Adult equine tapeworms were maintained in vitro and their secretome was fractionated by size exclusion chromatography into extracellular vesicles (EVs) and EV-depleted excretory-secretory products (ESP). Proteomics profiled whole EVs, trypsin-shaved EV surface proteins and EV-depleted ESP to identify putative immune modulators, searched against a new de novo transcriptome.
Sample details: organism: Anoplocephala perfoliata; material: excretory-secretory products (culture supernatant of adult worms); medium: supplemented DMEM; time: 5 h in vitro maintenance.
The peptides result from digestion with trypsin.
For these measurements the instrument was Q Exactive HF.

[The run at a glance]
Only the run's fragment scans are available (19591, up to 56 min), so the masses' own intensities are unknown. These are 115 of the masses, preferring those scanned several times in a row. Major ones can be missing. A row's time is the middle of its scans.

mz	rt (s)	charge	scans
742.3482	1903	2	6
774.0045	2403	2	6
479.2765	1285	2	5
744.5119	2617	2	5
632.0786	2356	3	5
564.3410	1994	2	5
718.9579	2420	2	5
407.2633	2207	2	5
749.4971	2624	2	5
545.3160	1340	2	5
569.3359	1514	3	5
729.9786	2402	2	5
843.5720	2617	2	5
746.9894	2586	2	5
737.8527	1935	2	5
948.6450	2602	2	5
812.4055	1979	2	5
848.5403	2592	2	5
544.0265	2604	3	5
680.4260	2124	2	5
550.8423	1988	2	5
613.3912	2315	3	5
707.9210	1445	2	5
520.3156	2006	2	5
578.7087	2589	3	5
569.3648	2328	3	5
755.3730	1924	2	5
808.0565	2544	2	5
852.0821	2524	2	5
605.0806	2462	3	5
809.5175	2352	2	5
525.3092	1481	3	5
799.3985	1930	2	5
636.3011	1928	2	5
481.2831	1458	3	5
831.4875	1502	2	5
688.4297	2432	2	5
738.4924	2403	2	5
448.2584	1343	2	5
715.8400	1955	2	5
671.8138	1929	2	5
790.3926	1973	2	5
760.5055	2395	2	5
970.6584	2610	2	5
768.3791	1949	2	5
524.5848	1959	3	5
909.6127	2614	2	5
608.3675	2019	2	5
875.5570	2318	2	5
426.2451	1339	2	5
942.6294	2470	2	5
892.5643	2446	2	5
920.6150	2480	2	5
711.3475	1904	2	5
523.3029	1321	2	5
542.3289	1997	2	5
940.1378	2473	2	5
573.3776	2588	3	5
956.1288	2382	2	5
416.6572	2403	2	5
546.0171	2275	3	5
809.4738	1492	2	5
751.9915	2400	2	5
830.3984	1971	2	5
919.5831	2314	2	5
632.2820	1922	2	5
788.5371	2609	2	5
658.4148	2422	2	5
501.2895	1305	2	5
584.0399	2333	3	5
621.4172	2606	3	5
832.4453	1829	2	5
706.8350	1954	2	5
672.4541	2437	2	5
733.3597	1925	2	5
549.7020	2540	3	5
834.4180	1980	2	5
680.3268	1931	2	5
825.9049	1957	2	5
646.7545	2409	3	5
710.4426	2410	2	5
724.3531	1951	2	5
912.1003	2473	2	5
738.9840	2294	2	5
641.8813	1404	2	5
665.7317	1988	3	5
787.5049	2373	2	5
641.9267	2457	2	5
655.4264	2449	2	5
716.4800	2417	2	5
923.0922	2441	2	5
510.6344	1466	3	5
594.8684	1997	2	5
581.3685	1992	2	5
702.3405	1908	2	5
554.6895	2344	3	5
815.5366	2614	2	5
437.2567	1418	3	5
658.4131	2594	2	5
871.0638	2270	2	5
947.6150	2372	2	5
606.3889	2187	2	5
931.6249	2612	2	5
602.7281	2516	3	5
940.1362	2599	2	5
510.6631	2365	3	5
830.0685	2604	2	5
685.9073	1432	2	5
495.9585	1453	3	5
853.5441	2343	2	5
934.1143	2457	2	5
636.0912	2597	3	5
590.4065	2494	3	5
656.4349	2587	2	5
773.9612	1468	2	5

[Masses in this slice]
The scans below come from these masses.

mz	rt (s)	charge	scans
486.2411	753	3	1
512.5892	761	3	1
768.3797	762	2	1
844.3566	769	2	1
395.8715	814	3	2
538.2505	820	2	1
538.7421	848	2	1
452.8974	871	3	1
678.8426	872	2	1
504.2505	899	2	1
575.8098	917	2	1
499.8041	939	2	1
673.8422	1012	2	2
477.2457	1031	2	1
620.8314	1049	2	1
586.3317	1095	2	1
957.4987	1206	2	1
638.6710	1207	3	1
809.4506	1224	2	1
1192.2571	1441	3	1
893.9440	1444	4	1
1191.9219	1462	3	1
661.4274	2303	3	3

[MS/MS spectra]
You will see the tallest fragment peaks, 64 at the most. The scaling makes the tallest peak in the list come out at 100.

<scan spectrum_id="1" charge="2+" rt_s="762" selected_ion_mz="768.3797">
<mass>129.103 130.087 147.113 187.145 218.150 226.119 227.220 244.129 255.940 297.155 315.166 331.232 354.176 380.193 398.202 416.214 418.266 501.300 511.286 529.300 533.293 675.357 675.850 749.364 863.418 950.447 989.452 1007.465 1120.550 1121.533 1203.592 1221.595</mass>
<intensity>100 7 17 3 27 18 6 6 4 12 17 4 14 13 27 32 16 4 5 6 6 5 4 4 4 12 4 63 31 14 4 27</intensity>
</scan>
First choice: ADKTIGSNSEDSIAK (secure)
Explained peaks: 129.103 (y1-H2O); 130.087 (y1-NH3); 147.113 (y1); 218.150 (y2); 244.129 (internal DK); 297.155 (b3-H2O); 315.166 (b3); 331.232 (y3); 398.202 (b4-H2O); 416.214 (b4); 418.266 (y4); 501.300 (a5); 511.286 (b5-H2O); 529.300 (b5); 533.293 (y5); 749.364 (y7); 863.418 (y8); 950.447 (y9); 989.452 (y10-H2O); 1007.465 (y10); 1120.550 (y11); 1203.592 (y12-H2O); 1221.595 (y12)

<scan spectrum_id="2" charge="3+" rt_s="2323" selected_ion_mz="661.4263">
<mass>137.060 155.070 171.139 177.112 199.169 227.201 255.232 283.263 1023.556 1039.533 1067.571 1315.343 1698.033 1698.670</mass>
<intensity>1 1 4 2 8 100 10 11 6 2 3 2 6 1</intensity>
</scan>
First choice: no peptide assigned

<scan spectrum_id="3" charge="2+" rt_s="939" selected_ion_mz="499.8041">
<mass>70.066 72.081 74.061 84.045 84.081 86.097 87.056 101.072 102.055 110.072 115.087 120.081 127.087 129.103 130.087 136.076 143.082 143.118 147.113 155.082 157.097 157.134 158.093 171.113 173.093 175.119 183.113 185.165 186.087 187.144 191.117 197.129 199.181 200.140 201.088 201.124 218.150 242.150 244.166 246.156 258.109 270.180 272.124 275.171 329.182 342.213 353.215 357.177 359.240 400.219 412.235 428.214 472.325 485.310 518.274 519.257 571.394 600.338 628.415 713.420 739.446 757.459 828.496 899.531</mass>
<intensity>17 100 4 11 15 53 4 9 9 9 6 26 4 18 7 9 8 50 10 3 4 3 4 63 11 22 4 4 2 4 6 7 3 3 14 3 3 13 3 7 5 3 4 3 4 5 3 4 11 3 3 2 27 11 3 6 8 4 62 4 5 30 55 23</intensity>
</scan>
First choice: VAAEGVILAR (secure)
Explained peaks: 72.081 (immonium V); 84.045 (immonium E-H2O); 86.097 (immonium L/I); 102.055 (immonium E); 115.087 (internal AA-CO); 129.103 (internal GV-CO); 143.082 (internal AA); 143.118 (a2); 157.097 (internal GV); 158.093 (y1-NH3); 171.113 (b2); 173.093 (internal AE-CO); 175.119 (y1); 201.088 (internal AE); 242.150 (b3); 246.156 (y2); 258.109 (internal AEG); 270.180 (internal GVI); 272.124 (internal AAE); 342.213 (y3-NH3); 357.177 (internal AEGV); 359.240 (y3); 400.219 (a5); 428.214 (b5); 472.325 (y4); 571.394 (y5); 628.415 (y6); 739.446 (y7-H2O); 757.459 (y7); 828.496 (y8); 899.531 (y9)

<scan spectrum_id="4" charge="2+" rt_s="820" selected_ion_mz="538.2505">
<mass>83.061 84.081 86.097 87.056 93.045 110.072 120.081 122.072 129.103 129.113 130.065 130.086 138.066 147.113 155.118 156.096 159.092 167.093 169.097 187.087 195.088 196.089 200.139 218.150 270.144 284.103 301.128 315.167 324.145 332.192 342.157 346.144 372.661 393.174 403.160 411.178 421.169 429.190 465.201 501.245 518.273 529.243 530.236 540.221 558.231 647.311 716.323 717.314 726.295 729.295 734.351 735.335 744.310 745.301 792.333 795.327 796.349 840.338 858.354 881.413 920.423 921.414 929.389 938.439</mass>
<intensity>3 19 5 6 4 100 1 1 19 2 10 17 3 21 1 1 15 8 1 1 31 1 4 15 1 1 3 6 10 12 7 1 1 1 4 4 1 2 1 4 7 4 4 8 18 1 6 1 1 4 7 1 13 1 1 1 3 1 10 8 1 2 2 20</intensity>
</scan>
First choice: HGFSEWNAK (secure)
Explained peaks: 84.081 (immonium K-NH3); 87.056 (immonium N); 110.072 (immonium H); 120.081 (immonium F); 129.103 (y1-H2O); 130.086 (y1-NH3); 147.113 (y1); 159.092 (immonium W); 167.093 (a2); 195.088 (b2); 196.089 (b2 M+1); 200.139 (y2-H2O); 218.150 (y2); 301.128 (internal WN); 315.167 (y3-NH3); 324.145 (b3-H2O); 332.192 (y3); 342.157 (b3); 372.661 (b6++); 403.160 (internal SEW); 411.178 (b4-H2O); 421.169 (b7-NH3++); 429.190 (b4); 465.201 (b8++); 501.245 (y4-NH3); 518.273 (y4); 529.243 (parent-H2O++); 530.236 (a5); 540.221 (b5-H2O); 558.231 (b5); 647.311 (y5); 717.314 (y6-NH3); 726.295 (b6-H2O); 734.351 (y6); 744.310 (b6); 840.338 (b7-H2O); 858.354 (b7); 881.413 (y7); 920.423 (y8-H2O); 921.414 (y8-NH3); 929.389 (b8); 938.439 (y8)

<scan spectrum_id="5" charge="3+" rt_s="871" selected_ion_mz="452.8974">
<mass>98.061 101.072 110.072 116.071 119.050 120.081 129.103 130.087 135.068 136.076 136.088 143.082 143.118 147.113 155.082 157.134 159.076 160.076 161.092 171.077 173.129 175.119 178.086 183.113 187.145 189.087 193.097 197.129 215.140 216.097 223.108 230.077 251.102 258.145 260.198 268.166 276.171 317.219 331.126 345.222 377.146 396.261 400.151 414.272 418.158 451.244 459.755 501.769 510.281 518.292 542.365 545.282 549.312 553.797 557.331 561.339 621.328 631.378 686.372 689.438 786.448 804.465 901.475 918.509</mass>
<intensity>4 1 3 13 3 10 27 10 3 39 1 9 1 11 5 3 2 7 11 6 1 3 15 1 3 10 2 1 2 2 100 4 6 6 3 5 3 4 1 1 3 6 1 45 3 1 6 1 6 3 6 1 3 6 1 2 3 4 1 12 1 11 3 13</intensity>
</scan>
First choice: SYSTNDFKPGLK (secure)
Explained peaks: 120.081 (immonium F); 129.103 (y1-H2O); 130.087 (y1-NH3); 136.076 (immonium Y); 147.113 (y1); 155.082 (internal PG); 161.092 (internal ST-CO); 171.077 (internal ST-H2O); 189.087 (internal ST); 216.097 (internal TN); 223.108 (a2); 230.077 (internal ND); 251.102 (b2); 260.198 (y2); 268.166 (internal PGL); 276.171 (internal FK); 317.219 (y3); 331.126 (internal TND); 345.222 (y6++); 377.146 (internal NDF); 396.261 (y4-H2O); 414.272 (y4); 418.158 (internal STND); 451.244 (y8-NH3++); 459.755 (y8++); 501.769 (y9-NH3++); 510.281 (y9++); 542.365 (y5); 545.282 (y10-NH3++); 553.797 (y10++); 689.438 (y6); 786.448 (y7-H2O); 804.465 (y7); 901.475 (y8-NH3); 918.509 (y8)

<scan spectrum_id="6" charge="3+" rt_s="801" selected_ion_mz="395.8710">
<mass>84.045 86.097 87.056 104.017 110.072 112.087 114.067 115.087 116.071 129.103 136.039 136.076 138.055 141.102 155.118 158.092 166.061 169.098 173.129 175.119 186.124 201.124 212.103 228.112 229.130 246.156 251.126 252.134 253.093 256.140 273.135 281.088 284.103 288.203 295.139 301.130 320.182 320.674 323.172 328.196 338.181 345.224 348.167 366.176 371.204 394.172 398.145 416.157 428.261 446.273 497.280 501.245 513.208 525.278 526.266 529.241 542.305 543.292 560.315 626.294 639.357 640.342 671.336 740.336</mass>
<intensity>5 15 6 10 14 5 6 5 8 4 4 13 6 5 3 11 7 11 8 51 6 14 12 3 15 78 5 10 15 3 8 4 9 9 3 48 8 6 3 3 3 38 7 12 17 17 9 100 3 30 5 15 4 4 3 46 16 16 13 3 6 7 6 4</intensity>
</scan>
First choice: YHDIPNTVAR (secure)
Explained peaks: 86.097 (immonium L/I); 87.056 (immonium N); 110.072 (immonium H); 112.087 (immonium R-NH3); 136.076 (immonium Y); 158.092 (y1-NH3); 173.129 (internal TV-CO); 175.119 (y1); 201.124 (internal TV); 212.103 (internal PN); 229.130 (y2-NH3); 246.156 (y2); 253.093 (internal HD); 273.135 (a2); 301.130 (b2); 320.182 (y6-H2O++); 320.674 (y6-NH3++); 328.196 (y3-NH3); 345.224 (y3); 366.176 (internal HDI); 398.145 (b3-H2O); 416.157 (b3); 428.261 (y4-H2O); 446.273 (y4); 501.245 (a4); 529.241 (b4); 542.305 (y5-H2O); 543.292 (y5-NH3); 560.315 (y5); 626.294 (b5); 639.357 (y6-H2O); 640.342 (y6-NH3); 740.336 (b6)

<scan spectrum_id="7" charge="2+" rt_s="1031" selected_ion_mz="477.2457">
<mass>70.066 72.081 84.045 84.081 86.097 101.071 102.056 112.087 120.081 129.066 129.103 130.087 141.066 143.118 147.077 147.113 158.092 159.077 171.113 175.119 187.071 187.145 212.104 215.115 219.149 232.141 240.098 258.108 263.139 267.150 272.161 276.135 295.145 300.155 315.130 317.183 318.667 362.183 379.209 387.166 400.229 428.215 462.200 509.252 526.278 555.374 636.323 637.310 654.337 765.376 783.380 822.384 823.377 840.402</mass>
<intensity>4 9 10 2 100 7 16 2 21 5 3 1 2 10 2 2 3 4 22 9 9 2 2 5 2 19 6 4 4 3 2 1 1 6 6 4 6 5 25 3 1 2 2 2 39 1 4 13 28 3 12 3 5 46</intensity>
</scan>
First choice: LGEQFFGR (secure)
Explained peaks: 84.045 (immonium E-H2O); 86.097 (immonium L/I); 101.071 (immonium Q); 102.056 (immonium E); 112.087 (immonium R-NH3); 120.081 (immonium F); 143.118 (a2); 158.092 (y1-NH3); 159.077 (internal GE-CO); 171.113 (b2); 175.119 (y1); 187.071 (internal GE); 215.115 (y2-NH3); 232.141 (y2); 240.098 (internal EQ-H2O); 258.108 (internal EQ); 267.150 (internal FF-CO); 272.161 (a3); 276.135 (internal QF); 295.145 (internal FF); 300.155 (b3); 315.130 (internal GEQ); 362.183 (y3-NH3); 379.209 (y3); 428.215 (b4); 462.200 (internal GEQF); 509.252 (y4-NH3); 526.278 (y4); 637.310 (y5-NH3); 654.337 (y5); 765.376 (y6-H2O); 783.380 (y6); 822.384 (y7-H2O); 823.377 (y7-NH3); 840.402 (y7)

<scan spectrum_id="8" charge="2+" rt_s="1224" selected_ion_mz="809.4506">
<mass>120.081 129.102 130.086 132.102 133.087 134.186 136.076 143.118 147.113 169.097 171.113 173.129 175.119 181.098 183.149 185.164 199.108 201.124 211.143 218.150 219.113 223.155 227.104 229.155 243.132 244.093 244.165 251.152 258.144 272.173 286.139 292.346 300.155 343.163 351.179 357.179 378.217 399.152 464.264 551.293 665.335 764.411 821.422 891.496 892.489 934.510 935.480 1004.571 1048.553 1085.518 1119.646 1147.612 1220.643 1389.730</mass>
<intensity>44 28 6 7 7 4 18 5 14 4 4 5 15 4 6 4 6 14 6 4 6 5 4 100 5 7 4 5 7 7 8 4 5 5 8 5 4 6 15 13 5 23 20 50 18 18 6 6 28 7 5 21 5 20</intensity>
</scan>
First choice: NVHLSGGVGIGGVLEPL (secure)
Explained peaks: 132.102 (y1); 143.118 (internal GI-CO); 171.113 (internal GI); 173.129 (internal LS-CO); 199.108 (internal EP-CO); 201.124 (internal LS); 211.143 (y2-H2O); 223.155 (internal HL-CO); 227.104 (internal EP); 229.155 (y2); 243.132 (internal LE); 251.152 (internal HL); 258.144 (internal LSG); 351.179 (b3); 464.264 (b4); 551.293 (b5); 665.335 (b7); 764.411 (b8); 821.422 (b9); 934.510 (b10); 1048.553 (b12); 1147.612 (b13); 1389.730 (b15)

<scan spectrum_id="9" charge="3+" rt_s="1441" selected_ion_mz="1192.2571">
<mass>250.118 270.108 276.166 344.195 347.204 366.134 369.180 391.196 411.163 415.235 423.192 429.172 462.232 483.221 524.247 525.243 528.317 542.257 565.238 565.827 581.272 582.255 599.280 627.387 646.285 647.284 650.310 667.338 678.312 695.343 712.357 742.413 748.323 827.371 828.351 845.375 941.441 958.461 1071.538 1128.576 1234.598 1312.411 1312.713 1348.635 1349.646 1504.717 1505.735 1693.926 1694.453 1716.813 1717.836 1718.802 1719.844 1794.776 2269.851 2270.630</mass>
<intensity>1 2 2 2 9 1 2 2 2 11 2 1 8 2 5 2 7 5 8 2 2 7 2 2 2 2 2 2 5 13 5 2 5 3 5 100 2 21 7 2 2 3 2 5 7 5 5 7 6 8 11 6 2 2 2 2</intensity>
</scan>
First choice: EANNLGIPVFAIVDTNSTPDGVNYIIPGNDDATR with an M+2 precursor (probable)
Explained peaks: 270.108 (internal PDG); 276.166 (y2); 344.195 (internal PVF); 347.204 (y3); 391.196 (internal NYI); 411.163 (b4-H2O); 415.235 (internal PVFA); 423.192 (y8++); 429.172 (b4); 462.232 (y4); 483.221 (internal PDGVN); 524.247 (b5-H2O); 528.317 (internal PVFAI); 542.257 (b5); 581.272 (b6-H2O); 582.255 (b6-NH3); 599.280 (b6); 627.387 (internal PVFAIV); 646.285 (internal PDGVNY); 647.284 (internal PDGVNY M+1); 695.343 (b7-NH3); 712.357 (b7); 748.323 (y7); 827.371 (y8-H2O); 828.351 (y8-NH3); 845.375 (y8); 941.441 (y9-NH3); 958.461 (y9); 1071.538 (y10); 1234.598 (y11); 1348.635 (y12); 1349.646 (y12 M+1); 1504.717 (y14); 1716.813 (y16)

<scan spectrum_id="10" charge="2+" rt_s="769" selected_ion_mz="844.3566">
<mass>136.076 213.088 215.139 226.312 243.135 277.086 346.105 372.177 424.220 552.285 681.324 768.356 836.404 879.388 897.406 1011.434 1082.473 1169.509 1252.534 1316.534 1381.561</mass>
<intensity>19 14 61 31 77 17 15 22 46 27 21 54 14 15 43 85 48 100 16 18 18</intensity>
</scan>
First choice: IEEM[Oxidation]SANESEQGGYK (secure)
Explained peaks: 136.076 (immonium Y); 215.139 (a2); 243.135 (b2); 277.086 (internal EM[Oxidation]); 372.177 (b3); 424.220 (y4); 552.285 (y5); 681.324 (y6); 768.356 (y7); 879.388 (y8-H2O); 897.406 (y8); 1011.434 (y9); 1082.473 (y10); 1169.509 (y11); 1316.534 (y12)

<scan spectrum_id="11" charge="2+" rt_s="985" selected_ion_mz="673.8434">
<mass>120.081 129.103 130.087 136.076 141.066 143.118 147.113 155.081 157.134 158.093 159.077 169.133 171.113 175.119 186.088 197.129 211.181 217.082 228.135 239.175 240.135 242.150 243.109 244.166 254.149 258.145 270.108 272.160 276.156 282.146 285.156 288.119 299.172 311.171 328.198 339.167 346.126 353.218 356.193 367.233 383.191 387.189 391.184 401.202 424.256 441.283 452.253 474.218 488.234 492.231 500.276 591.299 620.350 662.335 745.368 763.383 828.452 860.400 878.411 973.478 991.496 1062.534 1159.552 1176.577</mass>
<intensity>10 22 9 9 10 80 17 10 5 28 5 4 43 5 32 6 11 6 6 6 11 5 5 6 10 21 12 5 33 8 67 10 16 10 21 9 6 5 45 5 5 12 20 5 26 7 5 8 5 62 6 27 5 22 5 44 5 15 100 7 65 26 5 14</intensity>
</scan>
First choice: GLNALDTAVTDEK (secure)
Explained peaks: 129.103 (y1-H2O); 130.087 (y1-NH3); 143.118 (a2); 147.113 (y1); 158.093 (internal NA-CO); 171.113 (b2); 186.088 (internal NA); 217.082 (internal DT); 228.135 (internal LN); 254.149 (internal TAV-H2O); 258.145 (y2-H2O); 270.108 (internal DTA-H2O); 272.160 (internal TAV); 276.156 (y2); 285.156 (b3); 288.119 (internal DTA); 299.172 (internal LNA); 328.198 (a4); 339.167 (b4-NH3); 346.126 (internal TDE); 356.193 (b4); 387.189 (internal DTAV); 391.184 (y3); 401.202 (internal ALDT); 452.253 (b5-NH3); 474.218 (y4-H2O); 492.231 (y4); 591.299 (y5); 662.335 (y6); 745.368 (y7-H2O); 763.383 (y7); 860.400 (y8-H2O); 878.411 (y8); 973.478 (y9-H2O); 991.496 (y9); 1062.534 (y10); 1159.552 (y11-NH3); 1176.577 (y11)

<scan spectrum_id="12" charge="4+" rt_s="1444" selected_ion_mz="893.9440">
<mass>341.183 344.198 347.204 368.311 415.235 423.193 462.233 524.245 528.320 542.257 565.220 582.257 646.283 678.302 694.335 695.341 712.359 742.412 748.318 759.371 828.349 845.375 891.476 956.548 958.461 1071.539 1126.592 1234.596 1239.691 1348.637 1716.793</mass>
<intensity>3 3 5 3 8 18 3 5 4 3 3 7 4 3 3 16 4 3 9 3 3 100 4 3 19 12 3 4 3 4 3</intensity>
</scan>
First choice: EANNLGIPVFAIVDTNSTPDGVNYIIPGNDDATR (probable)
Explained peaks: 344.198 (internal PVF); 347.204 (y3); 415.235 (internal PVFA); 423.193 (y8++); 462.233 (y4); 524.245 (b5-H2O); 528.320 (internal PVFAI); 542.257 (b5); 582.257 (b6-NH3); 646.283 (internal PDGVNY); 695.341 (b7-NH3); 712.359 (b7); 748.318 (y7); 828.349 (y8-NH3); 845.375 (y8); 958.461 (y9); 1071.539 (y10); 1126.592 (b11); 1234.596 (y11); 1239.691 (b12); 1348.637 (y12); 1716.793 (y16)

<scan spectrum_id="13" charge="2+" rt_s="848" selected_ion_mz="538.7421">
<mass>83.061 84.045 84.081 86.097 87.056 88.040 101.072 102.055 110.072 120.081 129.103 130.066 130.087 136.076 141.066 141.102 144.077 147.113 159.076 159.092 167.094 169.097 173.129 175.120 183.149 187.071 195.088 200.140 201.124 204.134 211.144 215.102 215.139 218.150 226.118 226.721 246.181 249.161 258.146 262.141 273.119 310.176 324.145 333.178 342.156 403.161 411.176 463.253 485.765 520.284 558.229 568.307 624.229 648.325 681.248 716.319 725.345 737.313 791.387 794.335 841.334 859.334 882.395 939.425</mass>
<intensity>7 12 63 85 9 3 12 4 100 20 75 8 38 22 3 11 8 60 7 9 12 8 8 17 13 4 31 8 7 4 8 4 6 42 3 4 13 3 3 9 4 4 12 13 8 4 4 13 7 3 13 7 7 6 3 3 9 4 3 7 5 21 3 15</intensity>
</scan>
Against scan 4, the neutral mass is about 0.98 Da heavier. Shared peaks include scan 4's b2, b3, b5, y1 and y2. Shifted by that mass: scan 4's b7 to 859.334, y3 to 333.178, y7 to 882.395, y8 to 939.425.
First choice: HGFSEWN[Deamidated]AK (secure)
Explained peaks: 84.045 (immonium E-H2O); 84.081 (immonium K-NH3); 102.055 (immonium E); 110.072 (immonium H); 120.081 (immonium F); 129.103 (y1-H2O); 130.087 (y1-NH3); 147.113 (y1); 159.076 (internal N[Deamidated]A-CO); 159.092 (immonium W); 167.094 (a2); 187.071 (internal N[Deamidated]A); 195.088 (b2); 200.140 (y2-H2O); 201.124 (y2-NH3); 218.150 (y2); 324.145 (b3-H2O); 333.178 (y3); 342.156 (b3); 403.161 (internal SEW); 411.176 (b4-H2O); 558.229 (b5); 841.334 (b7-H2O); 859.334 (b7); 882.395 (y7); 939.425 (y8)

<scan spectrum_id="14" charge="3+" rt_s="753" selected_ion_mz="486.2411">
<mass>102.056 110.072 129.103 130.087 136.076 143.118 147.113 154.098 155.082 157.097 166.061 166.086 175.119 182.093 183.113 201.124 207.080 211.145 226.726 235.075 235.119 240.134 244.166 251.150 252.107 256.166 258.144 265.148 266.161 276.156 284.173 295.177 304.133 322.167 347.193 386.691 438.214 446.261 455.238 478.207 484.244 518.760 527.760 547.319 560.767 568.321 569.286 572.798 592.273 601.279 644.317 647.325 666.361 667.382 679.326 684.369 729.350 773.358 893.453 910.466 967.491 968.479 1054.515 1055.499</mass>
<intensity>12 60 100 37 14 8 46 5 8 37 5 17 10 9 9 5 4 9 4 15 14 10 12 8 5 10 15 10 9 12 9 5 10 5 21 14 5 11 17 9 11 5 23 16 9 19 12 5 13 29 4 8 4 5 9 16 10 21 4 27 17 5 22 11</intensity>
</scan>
First choice: VGVM[Oxidation]SGPEHTVAEK (secure)
Explained peaks: 102.056 (immonium E); 110.072 (immonium H); 129.103 (a2); 130.087 (y1-NH3); 147.113 (y1); 155.082 (internal GP); 157.097 (b2); 183.113 (internal TV-H2O); 201.124 (internal TV); 207.080 (internal M[Oxidation]S-CO); 235.075 (internal M[Oxidation]S); 256.166 (b3); 258.144 (y2-H2O); 276.156 (y2); 304.133 (internal GVM[Oxidation]); 347.193 (y3); 446.261 (y4); 484.244 (y9++); 518.760 (y10-H2O++); 527.760 (y10++); 569.286 (y11-CH4SO++); 592.273 (y11-H2O++); 601.279 (y11++); 644.317 (b7); 647.325 (y13-CH4SO++); 666.361 (y6-H2O); 679.326 (y13++); 684.369 (y6); 773.358 (b8); 910.466 (y8); 967.491 (y9); 1054.515 (y10)

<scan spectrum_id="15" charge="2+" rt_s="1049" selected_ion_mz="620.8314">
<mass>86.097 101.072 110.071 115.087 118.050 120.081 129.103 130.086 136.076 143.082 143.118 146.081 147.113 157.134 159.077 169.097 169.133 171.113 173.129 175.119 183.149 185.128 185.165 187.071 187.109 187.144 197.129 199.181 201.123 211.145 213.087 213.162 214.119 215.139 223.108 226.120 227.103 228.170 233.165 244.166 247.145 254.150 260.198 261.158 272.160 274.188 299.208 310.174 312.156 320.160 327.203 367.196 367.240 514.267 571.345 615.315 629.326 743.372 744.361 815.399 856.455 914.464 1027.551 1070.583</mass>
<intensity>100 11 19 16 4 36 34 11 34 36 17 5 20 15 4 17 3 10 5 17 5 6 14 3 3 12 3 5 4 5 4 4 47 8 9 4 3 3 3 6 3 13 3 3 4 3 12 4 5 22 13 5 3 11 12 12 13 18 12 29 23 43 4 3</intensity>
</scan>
First choice: AAAIVAETFGYK (secure)
Explained peaks: 86.097 (immonium L/I); 115.087 (a2); 120.081 (immonium F); 129.103 (y1-H2O); 130.086 (y1-NH3); 136.076 (immonium Y); 143.082 (b2); 143.118 (internal VA-CO); 147.113 (y1); 157.134 (internal AI-CO); 171.113 (internal VA); 185.128 (internal AI); 185.165 (internal IV-CO); 213.162 (internal IV); 214.119 (b3); 299.208 (a4); 310.174 (y2); 327.203 (b4); 367.196 (y3); 514.267 (y4); 615.315 (y5); 744.361 (y6); 815.399 (y7); 856.455 (b9-H2O); 914.464 (y8); 1027.551 (y9)

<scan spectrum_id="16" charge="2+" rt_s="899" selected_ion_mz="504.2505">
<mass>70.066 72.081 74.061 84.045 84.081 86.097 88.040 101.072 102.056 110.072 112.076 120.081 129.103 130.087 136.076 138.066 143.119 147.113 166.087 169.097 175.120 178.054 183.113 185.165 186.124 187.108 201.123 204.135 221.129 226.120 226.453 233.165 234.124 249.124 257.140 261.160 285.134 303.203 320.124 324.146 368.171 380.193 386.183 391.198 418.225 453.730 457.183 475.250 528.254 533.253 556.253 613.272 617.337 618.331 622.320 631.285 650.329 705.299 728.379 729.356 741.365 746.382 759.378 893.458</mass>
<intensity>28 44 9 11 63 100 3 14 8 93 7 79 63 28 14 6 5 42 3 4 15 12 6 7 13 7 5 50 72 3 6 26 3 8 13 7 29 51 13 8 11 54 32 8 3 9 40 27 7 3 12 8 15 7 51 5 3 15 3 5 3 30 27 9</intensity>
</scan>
First choice: TFHFGDVGK (secure)
Explained peaks: 72.081 (immonium V); 74.061 (a1); 84.081 (immonium K-NH3); 88.040 (immonium D); 110.072 (immonium H); 120.081 (immonium F); 129.103 (y1-H2O); 130.087 (y1-NH3); 147.113 (y1); 186.124 (y2-H2O); 187.108 (y2-NH3); 204.135 (y2); 221.129 (a2); 249.124 (b2); 257.140 (internal FH-CO); 285.134 (internal FH); 303.203 (y3); 320.124 (internal FGD); 368.171 (b3-H2O); 380.193 (y7++); 386.183 (b3); 453.730 (y8++); 457.183 (internal HFGD); 475.250 (y5); 533.253 (b4); 622.320 (y6); 705.299 (b6); 741.365 (y7-H2O); 759.378 (y7)

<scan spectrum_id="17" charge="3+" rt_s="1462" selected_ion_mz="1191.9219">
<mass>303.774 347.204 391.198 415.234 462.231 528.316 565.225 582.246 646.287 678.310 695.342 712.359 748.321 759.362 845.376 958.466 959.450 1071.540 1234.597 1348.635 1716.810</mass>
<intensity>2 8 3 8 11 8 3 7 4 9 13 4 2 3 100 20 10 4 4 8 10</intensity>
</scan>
First choice: EANNLGIPVFAIVDTNSTPDGVNYIIPGNDDATR with an M+1 precursor (favoured)
Explained peaks: 347.204 (y3); 391.198 (internal NYI); 415.234 (internal PVFA); 462.231 (y4); 528.316 (internal PVFAI); 582.246 (b6-NH3); 695.342 (b7-NH3); 712.359 (b7); 748.321 (y7); 845.376 (y8); 958.466 (y9); 1071.540 (y10); 1234.597 (y11); 1348.635 (y12); 1716.810 (y16)

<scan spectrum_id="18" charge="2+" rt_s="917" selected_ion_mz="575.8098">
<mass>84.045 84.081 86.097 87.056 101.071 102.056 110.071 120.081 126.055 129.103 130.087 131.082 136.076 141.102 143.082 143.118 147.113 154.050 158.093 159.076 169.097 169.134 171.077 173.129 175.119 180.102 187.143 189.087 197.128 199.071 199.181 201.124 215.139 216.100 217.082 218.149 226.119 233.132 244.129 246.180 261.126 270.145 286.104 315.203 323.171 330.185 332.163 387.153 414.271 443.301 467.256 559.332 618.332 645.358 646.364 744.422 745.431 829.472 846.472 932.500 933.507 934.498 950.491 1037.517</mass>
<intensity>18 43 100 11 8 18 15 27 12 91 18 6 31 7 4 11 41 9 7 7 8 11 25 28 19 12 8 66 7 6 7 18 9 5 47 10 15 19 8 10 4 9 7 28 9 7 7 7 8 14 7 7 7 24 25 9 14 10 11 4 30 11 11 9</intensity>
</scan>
First choice: ISGEGVYGQLK (uncertain)
Explained peaks: 84.045 (immonium E-H2O); 84.081 (immonium K-NH3); 86.097 (immonium L/I); 101.071 (immonium Q); 102.056 (immonium E); 129.103 (y1-H2O); 130.087 (y1-NH3); 136.076 (immonium Y); 147.113 (y1); 173.129 (a2); 201.124 (b2); 932.500 (y9-H2O); 950.491 (y9); 1037.517 (y10)

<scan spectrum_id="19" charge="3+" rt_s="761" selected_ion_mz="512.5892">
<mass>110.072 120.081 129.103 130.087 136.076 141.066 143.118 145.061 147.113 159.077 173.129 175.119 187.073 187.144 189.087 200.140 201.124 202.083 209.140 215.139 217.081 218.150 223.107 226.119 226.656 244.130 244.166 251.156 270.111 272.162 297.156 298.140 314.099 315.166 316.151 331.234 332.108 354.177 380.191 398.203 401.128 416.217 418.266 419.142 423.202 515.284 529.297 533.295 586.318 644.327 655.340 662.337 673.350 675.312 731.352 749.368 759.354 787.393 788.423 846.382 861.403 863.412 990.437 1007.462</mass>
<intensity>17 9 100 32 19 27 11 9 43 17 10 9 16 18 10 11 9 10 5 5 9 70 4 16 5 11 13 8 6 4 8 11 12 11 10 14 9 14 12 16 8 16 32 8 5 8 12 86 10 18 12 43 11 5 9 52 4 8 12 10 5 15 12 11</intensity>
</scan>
Same neutral mass as scan 1, at another charge and at about the same time. Recurring here: scan 1's y1, y2, y3, y4, y5, y7, y8 and y10.
First choice: ADKTIGSNSEDSIAK (secure)
Explained peaks: 129.103 (y1-H2O); 130.087 (y1-NH3); 145.061 (internal GS); 147.113 (y1); 159.077 (a2); 187.073 (b2); 187.144 (internal TI-CO); 189.087 (internal SE-CO); 200.140 (y2-H2O); 201.124 (y2-NH3); 202.083 (internal SN); 215.139 (internal TI); 217.081 (internal SE); 218.150 (y2); 244.130 (internal DK); 272.162 (internal TIG); 297.156 (b3-H2O); 298.140 (b3-NH3); 314.099 (internal SED-H2O); 315.166 (b3); 316.151 (internal DSI); 331.234 (y3); 332.108 (internal SED); 398.203 (b4-H2O); 416.217 (b4); 418.266 (y4); 419.142 (internal SEDS); 423.202 (y8-H2O++); 515.284 (y5-H2O); 529.297 (b5); 533.295 (y5); 586.318 (b6); 644.327 (y6-H2O); 655.340 (b7-H2O); 662.337 (y6); 673.350 (b7); 731.352 (y7-H2O); 749.368 (y7); 787.393 (b8); 846.382 (y8-NH3); 863.412 (y8); 990.437 (y10-NH3); 1007.462 (y10)

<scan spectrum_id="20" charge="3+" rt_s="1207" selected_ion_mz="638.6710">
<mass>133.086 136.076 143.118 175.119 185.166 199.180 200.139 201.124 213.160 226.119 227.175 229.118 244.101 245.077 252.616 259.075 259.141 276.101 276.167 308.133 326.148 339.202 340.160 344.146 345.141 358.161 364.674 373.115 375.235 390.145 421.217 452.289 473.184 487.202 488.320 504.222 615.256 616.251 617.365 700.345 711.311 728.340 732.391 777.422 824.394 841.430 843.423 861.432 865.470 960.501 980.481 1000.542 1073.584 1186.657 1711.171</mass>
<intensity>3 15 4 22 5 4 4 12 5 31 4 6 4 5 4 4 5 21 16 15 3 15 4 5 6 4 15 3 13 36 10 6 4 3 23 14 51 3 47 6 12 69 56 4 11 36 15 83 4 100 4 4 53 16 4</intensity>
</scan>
First choice: M[Oxidation]QNPQILIVEDELVTR (secure)
Explained peaks: 175.119 (y1); 185.166 (internal IV-CO); 199.180 (internal IL-CO); 201.124 (internal VT); 213.160 (internal IV); 226.119 (internal PQ); 227.175 (internal IL); 229.118 (internal VE); 245.077 (internal ED); 259.075 (b2-NH3); 259.141 (y2-NH3); 276.101 (b2); 276.167 (y2); 326.148 (b3-CH4SO); 339.202 (internal PQI); 340.160 (internal QNP); 344.146 (internal VED); 358.161 (internal DEL); 373.115 (b3-NH3); 375.235 (y3); 390.145 (b3); 452.289 (internal PQIL); 487.202 (b4); 488.320 (y4); 615.256 (b5); 617.365 (y5); 700.345 (a6); 711.311 (b6-NH3); 728.340 (b6); 732.391 (y6); 777.422 (b7-CH4SO); 824.394 (b7-NH3); 841.430 (b7); 843.423 (y7-H2O); 861.432 (y7); 960.501 (y8); 1073.584 (y9)

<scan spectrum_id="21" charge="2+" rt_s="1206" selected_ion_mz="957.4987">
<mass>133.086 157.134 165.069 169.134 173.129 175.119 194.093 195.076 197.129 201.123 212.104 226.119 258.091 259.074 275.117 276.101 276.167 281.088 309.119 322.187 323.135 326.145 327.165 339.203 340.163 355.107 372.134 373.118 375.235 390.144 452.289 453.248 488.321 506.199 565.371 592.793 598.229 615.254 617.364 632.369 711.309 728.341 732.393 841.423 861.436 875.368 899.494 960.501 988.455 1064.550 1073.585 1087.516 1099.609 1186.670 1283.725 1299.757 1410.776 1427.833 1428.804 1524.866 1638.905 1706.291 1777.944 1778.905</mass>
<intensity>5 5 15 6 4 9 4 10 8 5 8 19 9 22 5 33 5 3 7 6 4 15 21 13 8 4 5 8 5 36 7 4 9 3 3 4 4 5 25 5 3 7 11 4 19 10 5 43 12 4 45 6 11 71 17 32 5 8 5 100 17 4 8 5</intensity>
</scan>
Same neutral mass as scan 20, at another charge and at about the same time. Recurring here: scan 20's y2, y3, y4, y5, y6, y7, y8 and y9.
First choice: M[Oxidation]QNPQILIVEDELVTR (secure)
Explained peaks: 173.129 (internal VT-CO); 175.119 (y1); 201.123 (internal VT); 212.104 (b2-CH4SO); 226.119 (internal PQ); 258.091 (b2-H2O); 259.074 (b2-NH3); 276.101 (b2); 276.167 (y2); 326.145 (b3-CH4SO); 339.203 (internal PQI); 340.163 (internal QNP); 372.134 (b3-H2O); 373.118 (b3-NH3); 375.235 (y3); 390.144 (b3); 452.289 (internal PQIL); 453.248 (internal NPQI); 488.321 (y4); 565.371 (internal PQILI); 598.229 (b5-NH3); 615.254 (b5); 617.364 (y5); 711.309 (b6-NH3); 728.341 (b6); 732.393 (y6); 841.423 (b7); 861.436 (y7); 960.501 (y8); 1073.585 (y9); 1186.670 (y10); 1299.757 (y11); 1410.776 (y12-NH3); 1427.833 (y12); 1524.866 (y13); 1638.905 (y14)

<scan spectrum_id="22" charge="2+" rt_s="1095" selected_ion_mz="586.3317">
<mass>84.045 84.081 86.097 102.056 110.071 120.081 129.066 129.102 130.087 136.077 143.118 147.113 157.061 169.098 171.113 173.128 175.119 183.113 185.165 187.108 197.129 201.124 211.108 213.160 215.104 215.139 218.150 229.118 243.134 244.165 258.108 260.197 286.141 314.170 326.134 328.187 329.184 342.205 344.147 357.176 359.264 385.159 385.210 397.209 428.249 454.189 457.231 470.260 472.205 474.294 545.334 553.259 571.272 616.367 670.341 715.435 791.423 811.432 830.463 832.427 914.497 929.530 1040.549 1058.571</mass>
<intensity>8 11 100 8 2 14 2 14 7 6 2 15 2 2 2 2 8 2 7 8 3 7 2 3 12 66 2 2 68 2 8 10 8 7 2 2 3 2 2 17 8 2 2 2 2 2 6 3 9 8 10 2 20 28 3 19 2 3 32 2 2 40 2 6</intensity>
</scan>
First choice: LEVDVAADVIK (secure)
Explained peaks: 84.045 (immonium E-H2O); 84.081 (immonium K-NH3); 86.097 (immonium L/I); 102.056 (immonium E); 129.102 (y1-H2O); 130.087 (y1-NH3); 143.118 (internal VA-CO); 147.113 (y1); 171.113 (internal VA); 185.165 (internal VI-CO); 187.108 (internal VD-CO); 201.124 (internal EV-CO); 211.108 (internal EV-H2O); 213.160 (internal VI); 215.104 (internal VD); 215.139 (a2); 229.118 (internal EV); 243.134 (b2); 258.108 (internal AAD); 260.197 (y2); 286.141 (internal DVA); 314.170 (internal VDV); 326.134 (internal EVD-H2O); 328.187 (internal DVI); 342.205 (b3); 344.147 (internal EVD); 357.176 (internal DVAA); 359.264 (y3); 385.210 (internal VDVA); 457.231 (b4); 474.294 (y4); 545.334 (y5); 616.367 (y6); 715.435 (y7); 830.463 (y8); 929.530 (y9); 1058.571 (y10)

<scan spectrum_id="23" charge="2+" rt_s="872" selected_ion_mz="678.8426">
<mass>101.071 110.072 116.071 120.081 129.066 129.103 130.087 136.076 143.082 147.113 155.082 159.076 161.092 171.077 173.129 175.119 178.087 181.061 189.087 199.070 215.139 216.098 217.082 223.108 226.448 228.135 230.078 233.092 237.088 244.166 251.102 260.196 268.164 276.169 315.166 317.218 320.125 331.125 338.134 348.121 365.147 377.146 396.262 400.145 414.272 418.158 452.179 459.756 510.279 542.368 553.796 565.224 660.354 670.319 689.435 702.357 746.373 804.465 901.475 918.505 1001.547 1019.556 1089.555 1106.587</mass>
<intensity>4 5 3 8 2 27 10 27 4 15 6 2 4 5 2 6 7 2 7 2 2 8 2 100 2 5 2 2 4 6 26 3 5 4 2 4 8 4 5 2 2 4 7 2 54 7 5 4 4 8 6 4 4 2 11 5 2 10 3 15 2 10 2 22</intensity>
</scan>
Same neutral mass as scan 5, at another charge and at about the same time. Shared peaks include scan 5's y4, y5, y6, y7, y8, y8++, y9++ and y10++.
First choice: SYSTNDFKPGLK (secure)
Explained peaks: 120.081 (immonium F); 129.103 (y1-H2O); 130.087 (y1-NH3); 136.076 (immonium Y); 147.113 (y1); 155.082 (internal PG); 161.092 (internal ST-CO); 171.077 (internal ST-H2O); 189.087 (internal ST); 216.098 (internal TN); 223.108 (a2); 230.078 (internal ND); 233.092 (b2-H2O); 251.102 (b2); 260.196 (y2); 268.164 (internal PGL); 276.169 (internal FK); 317.218 (y3); 320.125 (b3-H2O); 331.125 (internal TND); 338.134 (b3); 377.146 (internal NDF); 396.262 (y4-H2O); 414.272 (y4); 418.158 (internal STND); 459.756 (y8++); 510.279 (y9++); 542.368 (y5); 553.796 (y10++); 689.435 (y6); 804.465 (y7); 901.475 (y8-NH3); 918.505 (y8); 1001.547 (y9-H2O); 1019.556 (y9); 1089.555 (y10-NH3); 1106.587 (y10)

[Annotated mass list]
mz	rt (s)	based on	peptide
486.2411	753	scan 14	VGVM[Oxidation]SGPEHTVAEK
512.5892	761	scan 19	ADKTIGSNSEDSIAK
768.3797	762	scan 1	ADKTIGSNSEDSIAK
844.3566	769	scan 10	IEEM[Oxidation]SANESEQGGYK
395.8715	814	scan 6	YHDIPNTVAR
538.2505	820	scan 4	HGFSEWNAK
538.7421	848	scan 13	HGFSEWN[Deamidated]AK
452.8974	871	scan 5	SYSTNDFKPGLK
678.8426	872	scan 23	SYSTNDFKPGLK
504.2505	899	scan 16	TFHFGDVGK
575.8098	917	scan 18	ISGEGVYGQLK (only a guess)
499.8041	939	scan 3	VAAEGVILAR
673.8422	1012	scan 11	GLNALDTAVTDEK
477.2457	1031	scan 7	LGEQFFGR
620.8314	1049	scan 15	AAAIVAETFGYK
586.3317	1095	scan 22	LEVDVAADVIK
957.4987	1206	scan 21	M[Oxidation]QNPQILIVEDELVTR
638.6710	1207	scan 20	M[Oxidation]QNPQILIVEDELVTR
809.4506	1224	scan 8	NVHLSGGVGIGGVLEPL
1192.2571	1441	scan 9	EANNLGIPVFAIVDTNSTPDGVNYIIPGNDDATR with an M+2 precursor
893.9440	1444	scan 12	EANNLGIPVFAIVDTNSTPDGVNYIIPGNDDATR
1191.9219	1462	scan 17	EANNLGIPVFAIVDTNSTPDGVNYIIPGNDDATR with an M+1 precursor (uncertain)
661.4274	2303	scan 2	unassigned